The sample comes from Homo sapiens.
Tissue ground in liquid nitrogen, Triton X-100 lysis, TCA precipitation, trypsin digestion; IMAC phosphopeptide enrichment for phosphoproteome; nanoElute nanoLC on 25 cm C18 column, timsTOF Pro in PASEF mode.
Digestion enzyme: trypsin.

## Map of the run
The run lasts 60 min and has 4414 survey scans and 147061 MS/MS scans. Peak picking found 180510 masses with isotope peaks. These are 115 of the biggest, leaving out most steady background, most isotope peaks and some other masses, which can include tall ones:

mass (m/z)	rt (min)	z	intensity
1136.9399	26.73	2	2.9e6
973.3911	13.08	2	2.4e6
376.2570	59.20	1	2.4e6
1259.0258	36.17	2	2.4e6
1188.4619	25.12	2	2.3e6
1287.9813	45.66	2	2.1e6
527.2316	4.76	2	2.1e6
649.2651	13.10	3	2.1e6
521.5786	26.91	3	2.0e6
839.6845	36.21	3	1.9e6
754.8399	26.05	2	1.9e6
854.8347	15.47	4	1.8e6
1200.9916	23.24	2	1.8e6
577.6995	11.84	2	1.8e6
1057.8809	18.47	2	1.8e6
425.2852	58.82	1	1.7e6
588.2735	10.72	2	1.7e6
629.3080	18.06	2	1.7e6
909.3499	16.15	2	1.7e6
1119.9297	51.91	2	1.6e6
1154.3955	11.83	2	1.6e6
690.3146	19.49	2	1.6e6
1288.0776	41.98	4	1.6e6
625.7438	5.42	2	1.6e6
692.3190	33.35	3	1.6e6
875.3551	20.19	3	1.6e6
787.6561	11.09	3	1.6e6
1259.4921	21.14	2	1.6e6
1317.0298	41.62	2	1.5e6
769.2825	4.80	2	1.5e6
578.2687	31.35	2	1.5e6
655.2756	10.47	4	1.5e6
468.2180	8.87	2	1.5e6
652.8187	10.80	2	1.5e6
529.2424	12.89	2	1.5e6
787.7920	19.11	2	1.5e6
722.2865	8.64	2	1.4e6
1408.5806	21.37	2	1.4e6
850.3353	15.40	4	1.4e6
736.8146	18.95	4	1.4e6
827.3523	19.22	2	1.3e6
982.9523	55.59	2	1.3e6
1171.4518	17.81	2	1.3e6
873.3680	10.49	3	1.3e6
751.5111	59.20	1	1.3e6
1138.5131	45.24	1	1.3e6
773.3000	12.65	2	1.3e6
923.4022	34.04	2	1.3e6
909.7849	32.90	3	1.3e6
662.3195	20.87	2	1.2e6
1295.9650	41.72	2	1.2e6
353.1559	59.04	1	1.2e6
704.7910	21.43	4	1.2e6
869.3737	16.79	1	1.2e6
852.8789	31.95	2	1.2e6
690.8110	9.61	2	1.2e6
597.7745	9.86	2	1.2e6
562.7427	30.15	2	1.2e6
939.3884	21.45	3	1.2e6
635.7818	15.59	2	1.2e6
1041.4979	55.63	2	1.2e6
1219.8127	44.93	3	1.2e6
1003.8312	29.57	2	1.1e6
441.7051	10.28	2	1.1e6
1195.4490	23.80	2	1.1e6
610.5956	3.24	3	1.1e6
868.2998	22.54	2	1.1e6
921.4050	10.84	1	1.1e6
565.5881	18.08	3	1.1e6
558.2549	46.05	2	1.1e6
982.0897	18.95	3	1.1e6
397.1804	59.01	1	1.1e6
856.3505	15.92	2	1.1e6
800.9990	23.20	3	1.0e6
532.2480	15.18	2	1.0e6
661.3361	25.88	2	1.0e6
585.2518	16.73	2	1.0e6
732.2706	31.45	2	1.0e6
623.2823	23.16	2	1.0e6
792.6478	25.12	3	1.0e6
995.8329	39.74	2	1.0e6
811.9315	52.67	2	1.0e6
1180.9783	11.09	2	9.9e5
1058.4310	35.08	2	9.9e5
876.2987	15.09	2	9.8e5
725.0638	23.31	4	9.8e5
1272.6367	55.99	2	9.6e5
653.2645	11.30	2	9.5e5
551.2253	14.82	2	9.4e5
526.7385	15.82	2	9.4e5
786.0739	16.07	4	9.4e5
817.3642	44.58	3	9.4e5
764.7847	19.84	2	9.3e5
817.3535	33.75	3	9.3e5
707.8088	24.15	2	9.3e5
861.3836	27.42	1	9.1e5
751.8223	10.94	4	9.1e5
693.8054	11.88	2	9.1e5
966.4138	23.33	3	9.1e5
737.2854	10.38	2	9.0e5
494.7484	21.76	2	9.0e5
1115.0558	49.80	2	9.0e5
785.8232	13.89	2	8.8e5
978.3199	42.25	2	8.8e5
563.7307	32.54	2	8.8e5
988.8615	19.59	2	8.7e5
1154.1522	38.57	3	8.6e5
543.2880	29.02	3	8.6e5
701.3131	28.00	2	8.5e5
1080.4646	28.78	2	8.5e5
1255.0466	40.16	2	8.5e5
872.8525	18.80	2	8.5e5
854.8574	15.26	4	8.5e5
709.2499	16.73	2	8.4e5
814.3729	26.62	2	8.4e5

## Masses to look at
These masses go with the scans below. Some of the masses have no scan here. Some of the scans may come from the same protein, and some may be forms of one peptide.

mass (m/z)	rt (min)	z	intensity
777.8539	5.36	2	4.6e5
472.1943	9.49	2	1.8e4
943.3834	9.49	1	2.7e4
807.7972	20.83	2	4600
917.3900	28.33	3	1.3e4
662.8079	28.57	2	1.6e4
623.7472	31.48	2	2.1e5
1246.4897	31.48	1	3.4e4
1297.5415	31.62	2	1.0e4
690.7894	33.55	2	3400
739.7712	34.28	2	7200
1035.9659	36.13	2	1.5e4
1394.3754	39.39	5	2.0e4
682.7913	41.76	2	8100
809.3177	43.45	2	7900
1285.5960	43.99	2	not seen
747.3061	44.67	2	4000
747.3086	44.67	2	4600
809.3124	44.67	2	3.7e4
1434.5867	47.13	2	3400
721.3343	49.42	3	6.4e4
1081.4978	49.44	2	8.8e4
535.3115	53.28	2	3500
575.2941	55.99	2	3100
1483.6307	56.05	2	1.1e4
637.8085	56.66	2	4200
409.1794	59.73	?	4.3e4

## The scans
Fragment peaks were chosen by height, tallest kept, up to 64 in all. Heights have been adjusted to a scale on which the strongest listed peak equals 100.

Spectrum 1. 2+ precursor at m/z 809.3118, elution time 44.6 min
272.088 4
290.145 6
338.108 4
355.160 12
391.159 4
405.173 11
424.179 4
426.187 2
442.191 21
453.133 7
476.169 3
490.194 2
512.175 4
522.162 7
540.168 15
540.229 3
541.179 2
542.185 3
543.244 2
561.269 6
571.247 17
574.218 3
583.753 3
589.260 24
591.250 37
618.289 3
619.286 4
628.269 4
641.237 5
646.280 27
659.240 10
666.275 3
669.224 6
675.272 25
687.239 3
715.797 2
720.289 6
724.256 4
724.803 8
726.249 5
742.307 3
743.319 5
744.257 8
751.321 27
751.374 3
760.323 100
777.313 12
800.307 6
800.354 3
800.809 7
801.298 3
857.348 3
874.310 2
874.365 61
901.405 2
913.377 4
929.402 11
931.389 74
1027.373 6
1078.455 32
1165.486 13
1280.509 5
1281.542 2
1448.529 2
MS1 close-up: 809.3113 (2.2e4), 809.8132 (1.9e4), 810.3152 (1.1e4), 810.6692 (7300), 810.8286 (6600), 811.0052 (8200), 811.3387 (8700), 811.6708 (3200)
Peak labels: 290.145 -> y2 +DR, 405.173 -> y3 +D, 591.250 -> y4 +W, 720.289 -> y5 +E, 777.313 -> y6 +G, 874.365 -> y7 +P, 931.389 -> y8 +G, 1078.455 -> y9 +F, 1165.486 -> y10 +S, 1280.509 -> y11 +D, 724.256 -> y12++ +S[Phospho], 338.108 -> b3 +AVS[Phospho], 453.133 -> b4 +D, 540.168 -> b5 +S, 687.239 -> b6 +F, 744.257 -> b7 +G, 1027.373 -> b10 +PGE, 574.218 -> y4-NH3, 913.377 -> y8-H2O, 675.272 -> y12-H3PO4++, 724.803 -> y13-H3PO4++, 355.160 -> b4-H3PO4, 442.191 -> b5-H3PO4, 522.162 -> b5-H2O, 589.260 -> b6-H3PO4, 669.224 -> b6-H2O, 646.280 -> b7-H3PO4, 726.249 -> b7-H2O, 800.354 -> b9-H3PO4, 929.402 -> b10-H3PO4, 512.175 -> a5, 659.240 -> a6, 760.323 -> precursor-H3PO4++, 800.307 -> precursor-H2O++, 800.809 -> precursor-H2O++ isotope
Candidates:
- AVS[Phospho]DSFGPGEWDDR: near certain, 99%

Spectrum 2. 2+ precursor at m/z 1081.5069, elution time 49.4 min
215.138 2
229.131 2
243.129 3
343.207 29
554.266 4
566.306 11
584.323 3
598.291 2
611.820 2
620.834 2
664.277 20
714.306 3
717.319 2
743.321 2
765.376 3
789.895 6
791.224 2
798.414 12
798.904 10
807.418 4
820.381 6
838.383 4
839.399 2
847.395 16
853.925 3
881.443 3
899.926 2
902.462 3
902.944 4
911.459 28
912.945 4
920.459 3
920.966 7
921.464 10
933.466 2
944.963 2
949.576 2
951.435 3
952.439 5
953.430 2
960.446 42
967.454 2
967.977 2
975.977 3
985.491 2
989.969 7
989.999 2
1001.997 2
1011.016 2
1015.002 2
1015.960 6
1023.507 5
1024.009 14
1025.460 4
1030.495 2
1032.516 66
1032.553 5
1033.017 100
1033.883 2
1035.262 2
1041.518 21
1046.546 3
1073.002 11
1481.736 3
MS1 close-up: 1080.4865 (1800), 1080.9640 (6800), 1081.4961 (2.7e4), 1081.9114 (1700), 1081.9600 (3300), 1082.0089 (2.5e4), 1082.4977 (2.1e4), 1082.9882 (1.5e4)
Peak labels: 343.207 -> y3 +PAR, 664.277 -> y6 +PGS[Phospho], 820.381 -> y7 +R, 933.466 -> y8 +L, 1046.546 -> y9 +L, 847.395 -> y14++, 960.446 -> y16++ +PE, 229.131 -> y2-NH3, 566.306 -> y6-H3PO4, 611.820 -> y11-H3PO4++, 838.383 -> y14-H2O++, 911.459 -> y16-H3PO4++, 951.435 -> y16-H2O++, 975.977 -> y17-H3PO4++, 1015.960 -> y17-H2O++, 215.138 -> a2, 1032.516 -> precursor-H3PO4++, 1073.002 -> precursor-NH3++, 714.306 -> int(PEPFEN), 1033.017 -> precursor-H3PO4++ isotope
Candidates:
- IEPEPFENC[Carbamidomethyl]LLRPGS[Phospho]PAR: near certain, 99%

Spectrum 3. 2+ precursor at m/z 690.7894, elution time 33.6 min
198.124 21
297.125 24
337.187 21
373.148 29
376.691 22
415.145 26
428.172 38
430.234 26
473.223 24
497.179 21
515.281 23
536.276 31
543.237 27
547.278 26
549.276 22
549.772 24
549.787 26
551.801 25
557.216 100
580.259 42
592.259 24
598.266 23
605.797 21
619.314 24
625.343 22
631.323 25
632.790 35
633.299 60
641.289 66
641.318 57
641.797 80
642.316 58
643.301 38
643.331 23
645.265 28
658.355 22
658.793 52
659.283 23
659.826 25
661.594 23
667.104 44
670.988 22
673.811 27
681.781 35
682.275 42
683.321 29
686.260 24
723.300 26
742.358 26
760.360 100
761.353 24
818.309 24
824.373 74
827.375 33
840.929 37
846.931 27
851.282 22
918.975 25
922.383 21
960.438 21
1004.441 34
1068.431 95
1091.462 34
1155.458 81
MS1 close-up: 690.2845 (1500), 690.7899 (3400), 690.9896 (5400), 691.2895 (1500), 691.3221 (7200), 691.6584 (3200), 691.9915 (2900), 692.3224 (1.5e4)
Peak labels: 824.373 -> y6, 1068.431 -> y8 +DE, 1155.458 -> y9 +S, 428.172 -> b5, 557.216 -> b6 +E, 686.260 -> b7 +E, 631.323 -> y5-CH4SO, 760.360 -> y6-CH4SO, 1091.462 -> y9-CH4SO, 198.124 -> a3, 658.793 -> precursor-CH4SO++, 681.781 -> precursor-H2O++, 682.275 -> precursor-NH3++
Candidates:
- GS[Dehydrated]VSDEEMM[Oxidation]ELR: long shot, 20%
- GS[Dehydrated]VSDEEM[Oxidation]MELR: long shot, 15%
Positional isomers that this scan does not fully resolve.

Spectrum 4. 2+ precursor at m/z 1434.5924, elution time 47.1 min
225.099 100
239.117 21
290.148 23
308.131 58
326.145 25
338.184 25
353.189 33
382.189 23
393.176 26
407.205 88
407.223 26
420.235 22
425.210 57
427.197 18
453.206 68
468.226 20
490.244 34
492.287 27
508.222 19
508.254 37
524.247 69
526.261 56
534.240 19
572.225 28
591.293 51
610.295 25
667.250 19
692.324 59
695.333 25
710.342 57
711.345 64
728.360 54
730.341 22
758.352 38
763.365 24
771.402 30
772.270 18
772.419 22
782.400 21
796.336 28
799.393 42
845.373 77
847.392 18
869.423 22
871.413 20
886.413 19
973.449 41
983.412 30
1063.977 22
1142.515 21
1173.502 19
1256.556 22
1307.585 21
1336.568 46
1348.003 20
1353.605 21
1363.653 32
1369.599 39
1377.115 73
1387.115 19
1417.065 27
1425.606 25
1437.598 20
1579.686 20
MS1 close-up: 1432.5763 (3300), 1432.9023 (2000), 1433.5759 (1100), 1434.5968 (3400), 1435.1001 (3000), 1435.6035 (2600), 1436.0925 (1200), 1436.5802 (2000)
Peak labels: 290.148 -> y2 +DR, 453.206 -> y3 +Y, 524.247 -> y4 +A, 758.352 -> y6 +SF, 845.373 -> y7 +S, 225.099 -> b2 +SH, 326.145 -> b3 +T, 425.210 -> b4 +V, 526.261 -> b5 +T, 728.360 -> b7 +TT, 799.393 -> b8 +A, 886.413 -> b9 +S, 973.449 -> b10 +S, 1336.568 -> y12-H3PO4, 1579.686 -> y14-H3PO4, 1173.502 -> y22-H3PO4++, 308.131 -> b3-H2O, 407.205 -> b4-H2O, 508.254 -> b5-H2O, 710.342 -> b7-H2O, 771.402 -> a8, 1425.606 -> precursor-H2O++, 338.184 -> int(HTV), 393.176 -> int(ASSF)
Candidates:
- SHTVTTTASSFAENFSTSS[Phospho]SSFAYDR: long shot, 30%
- SHTVTTTASSFAENFS[Phospho]TSSSSFAYDR: long shot, 30%
- SHTVTTTASSFAENFST[Phospho]SSSSFAYDR: long shot, 15%
- SHTVTTTASSFAENFSTS[Phospho]SSSFAYDR: long shot, 15%
Positional isomers that this scan does not fully resolve.

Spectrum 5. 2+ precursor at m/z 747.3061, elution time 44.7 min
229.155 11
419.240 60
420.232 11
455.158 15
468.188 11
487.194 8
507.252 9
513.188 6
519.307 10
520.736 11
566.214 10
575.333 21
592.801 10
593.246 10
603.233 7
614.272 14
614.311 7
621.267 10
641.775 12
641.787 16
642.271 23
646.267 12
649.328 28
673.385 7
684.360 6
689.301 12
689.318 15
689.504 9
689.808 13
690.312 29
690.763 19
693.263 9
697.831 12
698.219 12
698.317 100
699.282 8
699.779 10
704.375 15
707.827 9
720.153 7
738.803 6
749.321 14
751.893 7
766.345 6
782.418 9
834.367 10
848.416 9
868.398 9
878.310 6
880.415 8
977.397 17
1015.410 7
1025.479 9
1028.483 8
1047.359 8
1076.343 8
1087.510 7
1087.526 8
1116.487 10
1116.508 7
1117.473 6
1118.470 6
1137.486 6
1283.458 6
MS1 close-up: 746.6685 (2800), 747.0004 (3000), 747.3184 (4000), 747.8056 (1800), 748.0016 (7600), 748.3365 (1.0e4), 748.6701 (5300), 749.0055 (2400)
Peak labels: 419.240 -> y3 +PFR, 575.333 -> y5 +GV, 704.375 -> y6 +E, 848.416 -> y8 +GS, 1015.410 -> y9 +S[Phospho], 1116.487 -> y10 +T, 1283.458 -> y11 +S[Phospho], 690.763 -> y12++ +P, 593.246 -> y11-H3PO4++, 641.775 -> y12-H3PO4++, 977.397 -> b10-H3PO4, 698.317 -> precursor-H3PO4++, 738.803 -> precursor-NH3++
Candidates:
- LPS[Phospho]TS[Phospho]GSEGVPFR: toss-up, 45%
- LPST[Phospho]S[Phospho]GSEGVPFR: long shot, 30%
- LPS[Phospho]T[Phospho]SGSEGVPFR: long shot, 10%
- LPS[Phospho]TSGS[Phospho]EGVPFR: long shot, 5%
Positional isomers that this scan does not fully resolve.

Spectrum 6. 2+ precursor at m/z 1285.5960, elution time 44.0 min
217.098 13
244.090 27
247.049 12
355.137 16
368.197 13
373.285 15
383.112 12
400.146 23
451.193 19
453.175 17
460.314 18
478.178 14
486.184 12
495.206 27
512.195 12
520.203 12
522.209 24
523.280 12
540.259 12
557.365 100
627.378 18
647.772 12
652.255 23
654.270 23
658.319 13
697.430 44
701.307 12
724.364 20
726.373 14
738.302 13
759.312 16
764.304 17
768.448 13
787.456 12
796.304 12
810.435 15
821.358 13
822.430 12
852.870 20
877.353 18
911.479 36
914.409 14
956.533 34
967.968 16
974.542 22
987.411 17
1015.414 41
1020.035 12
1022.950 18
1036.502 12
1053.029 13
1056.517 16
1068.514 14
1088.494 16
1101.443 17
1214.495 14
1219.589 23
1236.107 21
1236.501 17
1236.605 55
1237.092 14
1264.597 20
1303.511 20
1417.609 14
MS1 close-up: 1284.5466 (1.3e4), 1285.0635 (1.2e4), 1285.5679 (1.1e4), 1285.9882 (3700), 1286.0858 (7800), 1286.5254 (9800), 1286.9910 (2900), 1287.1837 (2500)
Peak labels: none
Candidates: unidentified

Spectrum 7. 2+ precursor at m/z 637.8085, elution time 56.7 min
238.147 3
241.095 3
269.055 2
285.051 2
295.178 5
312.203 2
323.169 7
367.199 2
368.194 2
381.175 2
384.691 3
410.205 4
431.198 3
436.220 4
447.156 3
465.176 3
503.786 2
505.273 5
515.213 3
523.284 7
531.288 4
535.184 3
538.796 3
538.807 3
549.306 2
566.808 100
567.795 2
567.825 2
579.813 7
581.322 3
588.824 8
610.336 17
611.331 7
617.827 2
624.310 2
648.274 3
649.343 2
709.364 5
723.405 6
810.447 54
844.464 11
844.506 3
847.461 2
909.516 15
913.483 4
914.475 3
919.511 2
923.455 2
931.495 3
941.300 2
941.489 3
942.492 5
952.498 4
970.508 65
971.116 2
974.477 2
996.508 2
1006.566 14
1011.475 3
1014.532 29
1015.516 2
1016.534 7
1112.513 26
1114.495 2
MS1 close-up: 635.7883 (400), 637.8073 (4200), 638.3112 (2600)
Peak labels: none
Candidates: not identified

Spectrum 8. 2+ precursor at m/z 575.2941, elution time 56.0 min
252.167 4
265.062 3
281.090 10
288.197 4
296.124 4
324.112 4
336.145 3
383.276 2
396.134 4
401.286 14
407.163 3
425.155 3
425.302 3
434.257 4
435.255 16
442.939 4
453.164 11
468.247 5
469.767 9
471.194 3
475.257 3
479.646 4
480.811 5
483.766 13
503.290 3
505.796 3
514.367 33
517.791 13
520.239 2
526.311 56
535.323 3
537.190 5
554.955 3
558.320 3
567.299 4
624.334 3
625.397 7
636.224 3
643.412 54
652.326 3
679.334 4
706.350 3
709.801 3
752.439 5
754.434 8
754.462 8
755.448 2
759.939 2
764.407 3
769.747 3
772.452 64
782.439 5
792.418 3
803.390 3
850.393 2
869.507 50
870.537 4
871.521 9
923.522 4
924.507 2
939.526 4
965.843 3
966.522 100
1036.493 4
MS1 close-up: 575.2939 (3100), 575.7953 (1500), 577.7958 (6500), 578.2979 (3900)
Peak labels: 288.197 -> y2 +LR, 401.286 -> y3 +L, 514.367 -> y4 +L, 643.412 -> y5 +E, 772.452 -> y6 +E, 869.507 -> y7 +P, 435.255 -> y7++, 1036.493 -> y8 +S[Phospho], 281.090 -> b2 +LS[Phospho], 636.224 -> b5 +PEE, 383.276 -> y3-H2O, 625.397 -> y5-H2O, 754.434 -> y6-H2O, 469.767 -> y8-H3PO4++, 764.407 -> b7-H3PO4, 526.311 -> precursor-H3PO4++
Candidates:
- LS[Phospho]PEELLLR: near certain, 99%

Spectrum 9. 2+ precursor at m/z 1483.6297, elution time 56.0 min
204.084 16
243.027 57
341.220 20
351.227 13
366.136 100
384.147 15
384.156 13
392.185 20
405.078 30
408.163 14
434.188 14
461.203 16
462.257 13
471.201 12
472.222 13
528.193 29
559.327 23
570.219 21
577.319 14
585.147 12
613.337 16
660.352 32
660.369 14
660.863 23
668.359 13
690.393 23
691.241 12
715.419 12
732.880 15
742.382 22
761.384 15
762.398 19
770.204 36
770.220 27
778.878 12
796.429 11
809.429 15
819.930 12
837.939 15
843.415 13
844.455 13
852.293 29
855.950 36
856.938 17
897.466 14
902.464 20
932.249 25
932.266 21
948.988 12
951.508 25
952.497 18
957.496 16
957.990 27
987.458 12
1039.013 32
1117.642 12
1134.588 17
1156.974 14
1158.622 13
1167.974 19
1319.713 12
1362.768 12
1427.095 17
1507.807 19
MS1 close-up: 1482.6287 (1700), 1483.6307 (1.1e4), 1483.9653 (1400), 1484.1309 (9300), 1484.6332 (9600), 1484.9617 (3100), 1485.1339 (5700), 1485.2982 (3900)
Peak labels: none
Candidates: no peptide assigned

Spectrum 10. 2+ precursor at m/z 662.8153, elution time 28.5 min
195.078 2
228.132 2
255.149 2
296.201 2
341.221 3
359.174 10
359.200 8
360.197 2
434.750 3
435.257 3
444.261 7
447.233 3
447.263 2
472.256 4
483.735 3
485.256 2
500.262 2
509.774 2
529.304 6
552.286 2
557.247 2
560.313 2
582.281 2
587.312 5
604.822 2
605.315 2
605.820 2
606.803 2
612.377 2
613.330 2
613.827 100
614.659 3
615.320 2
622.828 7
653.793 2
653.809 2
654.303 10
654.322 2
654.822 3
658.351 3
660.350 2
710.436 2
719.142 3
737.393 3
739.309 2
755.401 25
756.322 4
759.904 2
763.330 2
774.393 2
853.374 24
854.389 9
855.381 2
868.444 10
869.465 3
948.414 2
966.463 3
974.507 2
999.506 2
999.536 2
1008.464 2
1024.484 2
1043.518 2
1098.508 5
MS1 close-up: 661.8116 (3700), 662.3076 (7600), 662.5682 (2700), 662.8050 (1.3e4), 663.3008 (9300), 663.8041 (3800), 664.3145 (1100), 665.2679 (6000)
Peak labels: 756.322 -> y6, 853.374 -> y7 +P, 966.463 -> y8 +L, 483.735 -> y8++, 228.132 -> b3 +GGI, 359.174 -> b4 +M, 472.256 -> b5 +L, 529.304 -> y5-H3PO4, 658.351 -> y6-H3PO4, 739.309 -> y6-NH3, 755.401 -> y7-H3PO4, 434.750 -> y8-H3PO4++, 999.536 -> y9-H3PO4, 500.262 -> y9-H3PO4++, 444.261 -> a5, 613.827 -> precursor-H3PO4++, 653.809 -> precursor-H2O++, 654.303 -> precursor-NH3++
Candidates:
- GGIMLPEKS[Phospho]QGK: very likely, 90%

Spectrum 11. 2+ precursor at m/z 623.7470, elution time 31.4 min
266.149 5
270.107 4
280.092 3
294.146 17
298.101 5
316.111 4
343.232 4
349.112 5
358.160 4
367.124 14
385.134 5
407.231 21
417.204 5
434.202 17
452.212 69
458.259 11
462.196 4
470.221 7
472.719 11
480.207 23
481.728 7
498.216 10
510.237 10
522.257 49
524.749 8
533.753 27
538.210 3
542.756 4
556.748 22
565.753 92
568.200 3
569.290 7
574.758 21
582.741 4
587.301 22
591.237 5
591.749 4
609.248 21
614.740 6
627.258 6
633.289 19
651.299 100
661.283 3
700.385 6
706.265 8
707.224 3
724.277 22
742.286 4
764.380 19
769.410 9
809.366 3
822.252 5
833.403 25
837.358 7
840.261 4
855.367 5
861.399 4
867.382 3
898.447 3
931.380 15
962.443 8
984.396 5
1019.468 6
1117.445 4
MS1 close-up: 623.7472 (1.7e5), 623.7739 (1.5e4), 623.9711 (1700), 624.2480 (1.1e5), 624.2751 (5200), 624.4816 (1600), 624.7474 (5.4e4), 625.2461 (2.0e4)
Peak labels: 294.146 -> y2 +M[Oxidation]K, 407.231 -> y3 +L, 522.257 -> y4 +D, 651.299 -> y5 +E, 764.380 -> y6 +L, 931.380 -> y7 +S[Phospho], 1117.445 -> y9 +GE, 316.111 -> b3 +EGE, 840.261 -> b7, 343.232 -> y3-CH4SO, 458.259 -> y4-CH4SO, 587.301 -> y5-CH4SO, 633.289 -> y5-H2O, 700.385 -> y6-CH4SO, 833.403 -> y7-H3PO4, 867.382 -> y7-CH4SO, 417.204 -> y7-H3PO4++, 962.443 -> y8-H3PO4, 481.728 -> y8-H3PO4++, 1019.468 -> y9-H3PO4, 510.237 -> y9-H3PO4++, 298.101 -> b3-H2O, 385.134 -> b4-H3PO4, 498.216 -> b5-H3PO4, 627.258 -> b6-H3PO4, 707.224 -> b6-H2O, 742.286 -> b7-H3PO4, 822.252 -> b7-H2O, 855.367 -> b8-H3PO4, 574.758 -> precursor-H3PO4++, 591.749 -> precursor-CH4SO++, 614.740 -> precursor-H2O++, 358.160 -> int(LED)
Candidates:
- EGES[Phospho]LEDLM[Oxidation]K: near certain, 99%

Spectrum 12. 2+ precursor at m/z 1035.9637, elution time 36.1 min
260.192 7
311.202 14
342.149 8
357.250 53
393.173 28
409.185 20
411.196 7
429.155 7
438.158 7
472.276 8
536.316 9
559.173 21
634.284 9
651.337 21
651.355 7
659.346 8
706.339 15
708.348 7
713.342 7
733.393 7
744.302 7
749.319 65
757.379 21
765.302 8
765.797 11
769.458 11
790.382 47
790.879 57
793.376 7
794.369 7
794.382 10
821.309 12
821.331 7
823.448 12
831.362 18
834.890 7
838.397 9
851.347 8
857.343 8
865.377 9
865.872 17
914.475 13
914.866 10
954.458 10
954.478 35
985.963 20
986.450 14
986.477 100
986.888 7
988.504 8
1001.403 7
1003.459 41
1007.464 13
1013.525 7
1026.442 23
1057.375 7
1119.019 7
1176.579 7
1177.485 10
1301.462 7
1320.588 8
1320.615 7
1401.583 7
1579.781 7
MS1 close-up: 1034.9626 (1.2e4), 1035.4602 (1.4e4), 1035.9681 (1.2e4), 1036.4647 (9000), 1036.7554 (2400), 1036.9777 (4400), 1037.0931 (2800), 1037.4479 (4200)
Peak labels: 260.192 -> y2 +LK, 769.458 -> y7, 1013.525 -> y9 +ED, 1176.579 -> y10 +Y, 559.173 -> b4, 1057.375 -> b8, 1301.462 -> b10 +ED, 986.477 -> precursor-H3PO4++, 1026.442 -> precursor-H2O++
Candidates:
- T[Phospho]YVDPHTYEDPNQAVLK at M+1: long shot, 25%
- GGGSKPWSARTEERET[Phospho]SR: long shot, 20%
Different peptides fit this precursor.

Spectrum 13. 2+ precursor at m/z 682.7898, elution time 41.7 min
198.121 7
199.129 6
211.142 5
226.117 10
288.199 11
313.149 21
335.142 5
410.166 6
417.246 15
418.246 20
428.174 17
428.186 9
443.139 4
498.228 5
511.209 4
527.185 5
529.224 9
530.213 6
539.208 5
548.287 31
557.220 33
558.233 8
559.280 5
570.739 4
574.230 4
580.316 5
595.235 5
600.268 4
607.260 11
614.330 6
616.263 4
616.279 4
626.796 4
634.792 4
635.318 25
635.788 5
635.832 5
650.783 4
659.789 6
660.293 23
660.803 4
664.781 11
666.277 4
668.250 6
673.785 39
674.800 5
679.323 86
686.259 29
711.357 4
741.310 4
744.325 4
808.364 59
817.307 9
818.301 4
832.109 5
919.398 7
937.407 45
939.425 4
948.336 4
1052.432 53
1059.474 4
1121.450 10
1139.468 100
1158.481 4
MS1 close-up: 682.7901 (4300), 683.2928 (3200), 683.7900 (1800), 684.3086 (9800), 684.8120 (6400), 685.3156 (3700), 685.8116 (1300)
Peak labels: 288.199 -> y2 +LR, 417.246 -> y3 +E, 548.287 -> y4 +M, 679.323 -> y5 +M, 808.364 -> y6 +E, 937.407 -> y7 +E, 1052.432 -> y8 +D, 1139.468 -> y9 +S, 226.117 -> b3 +GS[Dehydrated]V, 313.149 -> b4 +S, 428.174 -> b5 +D, 557.220 -> b6 +E, 686.259 -> b7 +E, 817.307 -> b8 +M, 948.336 -> b9 +M, 919.398 -> y7-H2O, 1121.450 -> y9-H2O, 410.166 -> b5-H2O, 539.208 -> b6-H2O, 668.250 -> b7-H2O, 198.121 -> a3, 529.224 -> a6, 673.785 -> precursor-H2O++
Candidates:
- GS[Dehydrated]VSDEEMMELR: very likely, 85%

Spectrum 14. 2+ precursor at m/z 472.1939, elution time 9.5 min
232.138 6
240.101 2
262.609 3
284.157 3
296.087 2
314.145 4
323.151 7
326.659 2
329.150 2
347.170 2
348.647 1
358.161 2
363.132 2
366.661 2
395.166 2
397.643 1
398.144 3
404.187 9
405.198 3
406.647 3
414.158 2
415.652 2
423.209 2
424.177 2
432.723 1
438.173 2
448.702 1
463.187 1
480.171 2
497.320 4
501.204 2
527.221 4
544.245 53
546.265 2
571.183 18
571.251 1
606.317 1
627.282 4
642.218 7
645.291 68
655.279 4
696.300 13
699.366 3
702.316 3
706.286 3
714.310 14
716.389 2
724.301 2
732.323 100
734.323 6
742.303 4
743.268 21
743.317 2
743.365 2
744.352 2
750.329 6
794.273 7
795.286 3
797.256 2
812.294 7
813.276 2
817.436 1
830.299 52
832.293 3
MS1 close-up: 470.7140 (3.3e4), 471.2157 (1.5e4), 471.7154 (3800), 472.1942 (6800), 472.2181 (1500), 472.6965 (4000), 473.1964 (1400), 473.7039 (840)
Peak labels: 232.138 -> y2 +GR, 347.170 -> y3 +D, 404.187 -> y4 +G, 571.183 -> y5 +S[Phospho], 642.218 -> y6 +A, 743.268 -> y7 +T, 830.299 -> y8 +S, 415.652 -> y8++, 329.150 -> y3-H2O, 544.245 -> y6-H3PO4, 645.291 -> y7-H3PO4, 323.151 -> y7-H3PO4++, 363.132 -> y7-H2O++, 732.323 -> y8-H3PO4, 812.294 -> y8-H2O, 813.276 -> y8-NH3, 366.661 -> y8-H3PO4++, 406.647 -> y8-H2O++, 284.157 -> b3-H2O, 423.209 -> precursor-H3PO4++, 463.187 -> precursor-H2O++
Candidates:
- ISTAS[Phospho]GDGR: near certain, 99%

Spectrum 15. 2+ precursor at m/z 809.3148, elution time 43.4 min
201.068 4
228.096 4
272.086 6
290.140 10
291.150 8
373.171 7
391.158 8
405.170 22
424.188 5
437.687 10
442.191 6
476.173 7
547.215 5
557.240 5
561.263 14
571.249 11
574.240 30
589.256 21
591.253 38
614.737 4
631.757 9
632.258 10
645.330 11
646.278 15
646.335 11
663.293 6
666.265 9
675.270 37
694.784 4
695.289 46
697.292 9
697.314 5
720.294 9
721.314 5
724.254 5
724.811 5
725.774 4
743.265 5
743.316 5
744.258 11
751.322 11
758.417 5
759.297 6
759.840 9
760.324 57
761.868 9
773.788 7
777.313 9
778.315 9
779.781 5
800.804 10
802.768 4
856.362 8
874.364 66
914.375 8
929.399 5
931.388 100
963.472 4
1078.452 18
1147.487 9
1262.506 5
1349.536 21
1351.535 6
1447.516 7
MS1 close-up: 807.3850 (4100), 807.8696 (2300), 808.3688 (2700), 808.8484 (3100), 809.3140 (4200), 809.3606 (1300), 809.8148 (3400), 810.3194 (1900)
The same precursor as scan 1. A modification may sit on another residue here, which would move the fragments between the two sites. Shared peaks include scan 1's y3, y4, y5, y6, y7, y8, y9 and y12++.
Peak labels: 290.140 -> y2 +DR, 405.170 -> y3 +D, 591.253 -> y4 +W, 720.294 -> y5 +E, 777.313 -> y6 +G, 874.364 -> y7 +P, 437.687 -> y7++, 931.388 -> y8 +G, 1078.452 -> y9 +F, 1447.516 -> y12 +SDS[Phospho], 724.254 -> y12++, 773.788 -> y13++ +V, 373.171 -> b4, 744.258 -> b7 +S[Phospho]FG, 759.297 -> y6-H2O, 856.362 -> y7-H2O, 914.375 -> y8-NH3, 1147.487 -> y10-H3PO4, 574.240 -> y10-H3PO4++, 1262.506 -> y11-H3PO4, 631.757 -> y11-H3PO4++, 1349.536 -> y12-H3PO4, 675.270 -> y12-H3PO4++, 724.811 -> y13-H3PO4++, 442.191 -> b5-H3PO4, 589.256 -> b6-H3PO4, 646.278 -> b7-H3PO4, 929.399 -> b10-H3PO4, 760.324 -> precursor-H3PO4++, 800.804 -> precursor-NH3++, 632.258 -> y11-H3PO4++ isotope
Candidates:
- AVSDS[Phospho]FGPGEWDDR: near certain, 99%

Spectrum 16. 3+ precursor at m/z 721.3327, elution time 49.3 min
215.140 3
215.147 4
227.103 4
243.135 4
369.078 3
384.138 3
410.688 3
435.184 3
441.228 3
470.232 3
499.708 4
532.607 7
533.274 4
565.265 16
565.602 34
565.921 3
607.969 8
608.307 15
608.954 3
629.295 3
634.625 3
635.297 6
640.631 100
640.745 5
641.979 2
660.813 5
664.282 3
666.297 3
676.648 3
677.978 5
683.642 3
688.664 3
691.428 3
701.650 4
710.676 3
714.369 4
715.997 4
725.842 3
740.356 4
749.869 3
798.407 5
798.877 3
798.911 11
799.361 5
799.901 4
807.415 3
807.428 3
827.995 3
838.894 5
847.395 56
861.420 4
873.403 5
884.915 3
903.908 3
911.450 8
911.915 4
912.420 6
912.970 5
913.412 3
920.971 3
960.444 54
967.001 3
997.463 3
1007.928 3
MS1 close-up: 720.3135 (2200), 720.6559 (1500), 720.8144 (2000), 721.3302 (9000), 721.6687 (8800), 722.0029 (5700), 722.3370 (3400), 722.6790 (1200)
Same neutral mass as scan 2, at another charge and at about the same time. Shared peaks include scan 2's y6, y14++ and y16++.
Peak labels: 664.282 -> y6, 410.688 -> y7++ +R, 660.813 -> y11++, 798.877 -> y13++ +FE, 847.395 -> y14++ +P, 911.915 -> y15++ +E, 960.444 -> y16++ +P, 640.631 -> y16+++, 683.642 -> y17+++ +E, 243.135 -> b2 +IE, 749.869 -> b12++, 798.407 -> b13++ +P, 838.894 -> y14-NH3++, 911.450 -> y16-H3PO4++, 861.420 -> b15-H3PO4++, 215.140 -> a2, 912.420 -> y15++ isotope
Candidates:
- IEPEPFENC[Carbamidomethyl]LLRPGS[Phospho]PAR: near certain, 99%

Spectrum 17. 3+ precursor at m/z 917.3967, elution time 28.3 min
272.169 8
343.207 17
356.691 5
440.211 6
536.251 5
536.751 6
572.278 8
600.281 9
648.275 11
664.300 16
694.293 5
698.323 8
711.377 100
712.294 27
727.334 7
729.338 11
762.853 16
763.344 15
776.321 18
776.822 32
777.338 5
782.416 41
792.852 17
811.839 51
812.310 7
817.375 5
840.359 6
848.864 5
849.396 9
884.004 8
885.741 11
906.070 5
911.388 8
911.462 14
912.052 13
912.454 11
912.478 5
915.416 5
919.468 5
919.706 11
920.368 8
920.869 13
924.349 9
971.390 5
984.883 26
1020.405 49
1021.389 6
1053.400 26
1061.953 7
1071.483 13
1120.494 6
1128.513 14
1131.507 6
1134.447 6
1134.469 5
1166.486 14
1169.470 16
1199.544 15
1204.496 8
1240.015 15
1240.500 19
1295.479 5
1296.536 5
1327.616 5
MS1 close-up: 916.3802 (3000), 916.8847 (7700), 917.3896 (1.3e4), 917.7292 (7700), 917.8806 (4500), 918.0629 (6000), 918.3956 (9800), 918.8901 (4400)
Peak labels: 272.169 -> y2 +PR, 343.207 -> y3 +A, 711.377 -> y7, 782.416 -> y8 +A, 911.462 -> y9 +E, 1071.483 -> y10 +C[Carbamidomethyl], 536.251 -> y10++, 1128.513 -> y11 +G, 1199.544 -> y12 +A, 600.281 -> y12++, 1327.616 -> y13 +Q, 664.300 -> y13++, 792.852 -> y15++ +QE, 849.396 -> y16++ +L, 572.278 -> b6, 924.349 -> b10, 1053.400 -> b11 +E, 1166.486 -> b12 +L, 712.294 -> b14++ +QE, 776.321 -> b15++ +Q, 811.839 -> b16++ +A, 840.359 -> b17++ +G, 920.368 -> b18++ +C[Carbamidomethyl], 984.883 -> b19++ +E, 1020.405 -> b20++ +A, 1204.496 -> b24++, 1240.015 -> b25++ +A, 698.323 -> b8-H3PO4, 727.334 -> b15-H3PO4++, 762.853 -> b16-H3PO4++, 911.388 -> precursor-H2O+++, 440.211 -> int(PEAAA), 536.751 -> y10++ isotope, 776.822 -> b15++ isotope, 920.869 -> b18++ isotope
Candidates:
- RGEAASGS[Phospho]GAELQEQAGC[Carbamidomethyl]EAPEAAAPR: very likely, 90%
- RGEAAS[Phospho]GSGAELQEQAGC[Carbamidomethyl]EAPEAAAPR: long shot, 10%
Positional isomers that this scan does not fully resolve.

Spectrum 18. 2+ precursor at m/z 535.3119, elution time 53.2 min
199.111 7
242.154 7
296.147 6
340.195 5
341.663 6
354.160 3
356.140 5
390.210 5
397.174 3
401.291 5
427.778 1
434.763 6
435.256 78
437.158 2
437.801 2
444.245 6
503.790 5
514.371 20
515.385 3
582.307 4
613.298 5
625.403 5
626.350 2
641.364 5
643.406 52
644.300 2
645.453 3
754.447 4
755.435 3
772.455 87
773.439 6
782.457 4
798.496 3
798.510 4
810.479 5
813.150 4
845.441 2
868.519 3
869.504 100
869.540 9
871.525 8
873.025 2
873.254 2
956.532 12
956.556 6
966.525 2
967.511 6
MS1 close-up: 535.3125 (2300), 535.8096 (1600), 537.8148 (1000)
Against scan 8, the neutral mass is about 79.96 Da lighter. Shared peaks include that scan's y3, y4, y5, y6, y7 and y7++. Shifted by that mass: that scan's y8 to 956.532.
Peak labels: 401.291 -> y3 +LLR, 514.371 -> y4 +L, 643.406 -> y5 +E, 772.455 -> y6 +E, 869.504 -> y7 +P, 435.256 -> y7++, 956.532 -> y8 +S, 625.403 -> y5-H2O, 754.447 -> y6-H2O, 755.435 -> y6-NH3, 582.307 -> int(PEELL)
Candidates:
- LSPEELLLR: near certain, 98%

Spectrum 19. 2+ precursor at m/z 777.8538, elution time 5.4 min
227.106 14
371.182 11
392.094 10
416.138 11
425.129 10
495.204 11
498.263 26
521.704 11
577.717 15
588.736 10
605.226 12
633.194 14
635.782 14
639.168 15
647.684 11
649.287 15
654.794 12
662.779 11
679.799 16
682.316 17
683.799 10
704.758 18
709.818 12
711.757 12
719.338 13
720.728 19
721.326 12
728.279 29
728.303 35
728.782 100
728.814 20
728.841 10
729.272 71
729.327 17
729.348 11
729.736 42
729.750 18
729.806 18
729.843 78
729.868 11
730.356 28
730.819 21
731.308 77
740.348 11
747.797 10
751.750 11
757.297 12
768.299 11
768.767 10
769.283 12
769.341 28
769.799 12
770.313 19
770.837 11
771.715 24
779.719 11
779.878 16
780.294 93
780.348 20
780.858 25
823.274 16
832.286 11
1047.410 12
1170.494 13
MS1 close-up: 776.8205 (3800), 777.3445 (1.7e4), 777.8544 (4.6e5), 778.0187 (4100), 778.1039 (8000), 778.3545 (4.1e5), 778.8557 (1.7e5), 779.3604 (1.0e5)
Peak labels: none
Candidates: not identified

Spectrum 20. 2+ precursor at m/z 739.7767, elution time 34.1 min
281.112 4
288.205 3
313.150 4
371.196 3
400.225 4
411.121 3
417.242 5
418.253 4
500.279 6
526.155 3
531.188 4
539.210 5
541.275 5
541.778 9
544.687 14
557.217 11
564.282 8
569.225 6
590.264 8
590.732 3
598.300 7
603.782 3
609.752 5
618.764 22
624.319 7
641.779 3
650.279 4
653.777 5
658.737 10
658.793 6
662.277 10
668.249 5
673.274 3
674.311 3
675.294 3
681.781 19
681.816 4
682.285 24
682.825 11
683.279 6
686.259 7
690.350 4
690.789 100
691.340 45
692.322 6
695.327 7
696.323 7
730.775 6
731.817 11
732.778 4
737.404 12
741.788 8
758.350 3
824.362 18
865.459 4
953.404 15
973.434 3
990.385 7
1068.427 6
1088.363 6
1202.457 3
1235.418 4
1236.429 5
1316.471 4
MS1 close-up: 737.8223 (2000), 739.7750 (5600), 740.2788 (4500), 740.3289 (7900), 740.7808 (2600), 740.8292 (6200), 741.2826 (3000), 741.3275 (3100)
Peak labels: 288.205 -> y2 +LR, 417.242 -> y3 +E, 564.282 -> y4 +M[Oxidation], 695.327 -> y5 +M, 824.362 -> y6 +E, 953.404 -> y7 +E, 1068.427 -> y8 +D, 1235.418 -> y9 +S[Phospho], 411.121 -> b4, 526.155 -> b5 +D, 400.225 -> y3-NH3, 500.279 -> y4-CH4SO, 569.225 -> y9-H3PO4++, 1316.471 -> y10-H2O, 618.764 -> y10-H3PO4++, 658.737 -> y10-H2O++, 662.277 -> y11-H3PO4++, 313.150 -> b4-H3PO4, 557.217 -> b6-H3PO4, 686.259 -> b7-H3PO4, 690.789 -> precursor-H3PO4++, 730.775 -> precursor-H2O++, 1236.429 -> y9 isotope
Candidates:
- GSVS[Phospho]DEEMM[Oxidation]ELR: very likely, 95%

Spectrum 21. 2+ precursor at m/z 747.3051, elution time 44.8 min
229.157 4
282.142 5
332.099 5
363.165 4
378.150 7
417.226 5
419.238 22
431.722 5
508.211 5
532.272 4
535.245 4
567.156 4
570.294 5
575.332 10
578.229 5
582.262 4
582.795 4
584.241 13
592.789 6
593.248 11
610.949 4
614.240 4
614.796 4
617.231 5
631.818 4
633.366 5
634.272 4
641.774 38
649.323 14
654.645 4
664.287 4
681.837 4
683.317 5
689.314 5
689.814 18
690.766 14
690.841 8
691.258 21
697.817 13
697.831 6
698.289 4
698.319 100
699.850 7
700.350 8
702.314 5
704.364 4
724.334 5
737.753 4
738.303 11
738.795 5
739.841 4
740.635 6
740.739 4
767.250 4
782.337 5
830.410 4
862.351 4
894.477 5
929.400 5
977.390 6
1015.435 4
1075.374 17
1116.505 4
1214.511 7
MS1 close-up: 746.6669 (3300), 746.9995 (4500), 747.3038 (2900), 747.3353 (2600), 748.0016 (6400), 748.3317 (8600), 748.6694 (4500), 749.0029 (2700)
Peak labels: 419.238 -> y3 +PFR, 575.332 -> y5 +GV, 704.364 -> y6 +E, 1015.435 -> y9 +SGS[Phospho], 508.211 -> y9++, 690.766 -> y12++ +PS[Phospho]T, 378.150 -> b3 +LPS[Phospho], 1075.374 -> b10, 830.410 -> y8-H3PO4, 593.248 -> y11-H3PO4++, 641.774 -> y12-H3PO4++, 977.390 -> b10-H3PO4, 698.319 -> precursor-H3PO4++, 738.303 -> precursor-H2O++, 738.795 -> precursor-NH3++
Candidates:
- LPS[Phospho]TSGS[Phospho]EGVPFR: long shot, 30%
- LPST[Phospho]SGS[Phospho]EGVPFR: long shot, 30%
- LPST[Phospho]S[Phospho]GSEGVPFR: long shot, 15%
- LPS[Phospho]TS[Phospho]GSEGVPFR: long shot, 15%
Positional isomers that this scan does not fully resolve.

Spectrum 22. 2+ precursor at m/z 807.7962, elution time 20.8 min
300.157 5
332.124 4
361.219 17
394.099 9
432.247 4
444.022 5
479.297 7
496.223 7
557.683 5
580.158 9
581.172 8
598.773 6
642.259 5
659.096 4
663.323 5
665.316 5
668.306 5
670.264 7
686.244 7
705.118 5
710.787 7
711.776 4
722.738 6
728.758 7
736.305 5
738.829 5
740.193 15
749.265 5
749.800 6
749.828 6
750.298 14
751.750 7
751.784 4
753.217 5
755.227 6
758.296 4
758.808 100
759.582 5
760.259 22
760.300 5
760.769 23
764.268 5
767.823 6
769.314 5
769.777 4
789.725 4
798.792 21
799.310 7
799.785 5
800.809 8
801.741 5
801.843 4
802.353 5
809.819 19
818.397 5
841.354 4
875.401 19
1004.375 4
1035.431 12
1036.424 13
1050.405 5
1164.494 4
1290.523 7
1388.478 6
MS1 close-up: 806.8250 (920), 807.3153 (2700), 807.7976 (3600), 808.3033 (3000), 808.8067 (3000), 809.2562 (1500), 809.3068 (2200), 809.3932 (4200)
Peak labels: 361.219 -> y3 +SVR, 875.401 -> y8, 1035.431 -> y9 +C[Carbamidomethyl], 394.099 -> b3 +PES[Phospho], 580.158 -> b5 +GE, 740.193 -> b6 +C[Carbamidomethyl], 1290.523 -> y12-H3PO4, 758.808 -> precursor-H3PO4++, 798.792 -> precursor-H2O++
Candidates:
- PES[Phospho]GEC[Carbamidomethyl]GPC[Carbamidomethyl]EASVR: near certain, 99%

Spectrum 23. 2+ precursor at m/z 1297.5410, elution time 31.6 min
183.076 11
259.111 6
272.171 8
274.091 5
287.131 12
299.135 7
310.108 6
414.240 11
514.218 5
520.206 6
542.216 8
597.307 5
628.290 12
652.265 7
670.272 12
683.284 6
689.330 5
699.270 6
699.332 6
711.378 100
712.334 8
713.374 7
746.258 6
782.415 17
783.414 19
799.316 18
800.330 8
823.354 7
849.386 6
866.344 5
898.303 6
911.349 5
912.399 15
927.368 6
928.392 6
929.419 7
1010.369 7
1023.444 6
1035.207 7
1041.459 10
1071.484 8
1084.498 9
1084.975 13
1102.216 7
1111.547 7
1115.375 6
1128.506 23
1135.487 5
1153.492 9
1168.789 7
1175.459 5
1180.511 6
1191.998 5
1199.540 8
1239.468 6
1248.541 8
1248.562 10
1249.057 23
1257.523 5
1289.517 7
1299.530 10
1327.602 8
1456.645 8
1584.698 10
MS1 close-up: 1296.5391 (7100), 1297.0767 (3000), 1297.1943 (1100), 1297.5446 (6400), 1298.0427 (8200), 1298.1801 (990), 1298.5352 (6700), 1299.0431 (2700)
Against scan 17, this peptide measures about 156.10 Da lighter. Recurring here: scan 17's y2, y7, y8, y10, y11, y12, y13 and y16++. Moved by the same mass: scan 17's b12 to 1010.369 (b11 here).
Peak labels: 272.171 -> y2 +PR, 414.240 -> y4 +AA, 711.378 -> y7 +PEA, 782.415 -> y8 +A, 1071.484 -> y10 +C[Carbamidomethyl]E, 1128.506 -> y11 +G, 1199.540 -> y12 +A, 1327.602 -> y13 +Q, 1456.645 -> y14 +E, 1584.698 -> y15 +Q, 849.386 -> y16++ +L, 1010.369 -> b11, 1041.459 -> y21-NH3++, 1084.498 -> y22-H3PO4++, 542.216 -> b7-H3PO4, 670.272 -> b9-H3PO4, 799.316 -> b10-H3PO4, 912.399 -> b11-H3PO4, 1248.562 -> precursor-H3PO4++, 1249.057 -> precursor-H3PO4++ isotope
Candidates:
- GEAAS[Phospho]GSGAELQEQAGC[Carbamidomethyl]EAPEAAAPR: toss-up, 50%
- GEAASGS[Phospho]GAELQEQAGC[Carbamidomethyl]EAPEAAAPR: toss-up, 50%
Positional isomers that this scan does not fully resolve.

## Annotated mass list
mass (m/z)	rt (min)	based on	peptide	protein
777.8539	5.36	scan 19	unknown	-
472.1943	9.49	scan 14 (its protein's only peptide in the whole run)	ISTAS[Phospho]GDGR	GNAS (rests on one peptide)
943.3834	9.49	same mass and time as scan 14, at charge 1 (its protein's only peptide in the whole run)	ISTAS[Phospho]GDGR	GNAS (rests on one peptide)
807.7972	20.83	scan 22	PES[Phospho]GEC[Carbamidomethyl]GPC[Carbamidomethyl]EASVR	EPHA2
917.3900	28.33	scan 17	RGEAASGS[Phospho]GAELQEQAGC[Carbamidomethyl]EAPEAAAPR (site uncertain)	FAM8A1
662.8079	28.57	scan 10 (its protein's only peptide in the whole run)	GGIMLPEKS[Phospho]QGK	HSPE1 (rests on one peptide)
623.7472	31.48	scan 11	EGES[Phospho]LEDLM[Oxidation]K	LCP1
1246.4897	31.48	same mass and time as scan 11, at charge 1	EGES[Phospho]LEDLM[Oxidation]K	LCP1
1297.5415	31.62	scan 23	GEAAS[Phospho]GSGAELQEQAGC[Carbamidomethyl]EAPEAAAPR (site uncertain)	FAM8A1
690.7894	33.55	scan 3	GS[Dehydrated]VSDEEMM[Oxidation]ELR (only a guess)	LCP1, if the peptide is right
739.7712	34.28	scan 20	GSVS[Phospho]DEEMM[Oxidation]ELR	LCP1
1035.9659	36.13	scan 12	T[Phospho]YVDPHTYEDPNQAVLK at M+1 (only a guess)	EPHA2, if the peptide is right
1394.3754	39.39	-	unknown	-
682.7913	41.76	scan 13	GS[Dehydrated]VSDEEMMELR	LCP1
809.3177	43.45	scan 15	AVSDS[Phospho]FGPGEWDDR	TMBIM1
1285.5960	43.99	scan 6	unknown	-
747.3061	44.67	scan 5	LPS[Phospho]TS[Phospho]GSEGVPFR (site uncertain)	EPHA2
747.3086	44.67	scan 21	LPS[Phospho]TSGS[Phospho]EGVPFR (site uncertain)	EPHA2
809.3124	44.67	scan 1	AVS[Phospho]DSFGPGEWDDR	TMBIM1
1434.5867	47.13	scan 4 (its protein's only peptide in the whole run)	SHTVTTTASSFAENFSTSS[Phospho]SSFAYDR (site uncertain)	CMTM8 (rests on one peptide)
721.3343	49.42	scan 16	IEPEPFENC[Carbamidomethyl]LLRPGS[Phospho]PAR	GSS
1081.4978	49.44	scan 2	IEPEPFENC[Carbamidomethyl]LLRPGS[Phospho]PAR	GSS
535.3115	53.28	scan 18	LSPEELLLR	LCP1 (or a close relative)
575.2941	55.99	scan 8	LS[Phospho]PEELLLR	LCP1 (or a close relative)
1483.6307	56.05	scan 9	unknown	-
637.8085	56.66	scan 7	unknown	-
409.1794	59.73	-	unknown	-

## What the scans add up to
- Scans 5, 21 and 22: 2 peptides of Ephrin type-A receptor 2 (EPHA2, P29317). These scans cover residues 371-384 and 895-907 of its 976 residues. Scan 12 may belong here too.
- Scans 8, 11, 13, 18 and 20: 3 peptides of Plastin-2 (LCP1, P13796). These scans cover residues 4-15 and 254-272 of its 627 residues. 1 of the peptides could also come from a close relative. Scan 3 may belong here too.
- Scans 17 and 23: 2 peptides of Protein FAM8A1 (FAM8A1, Q9UBU6). These scans cover residues 76-102 of its 413 residues.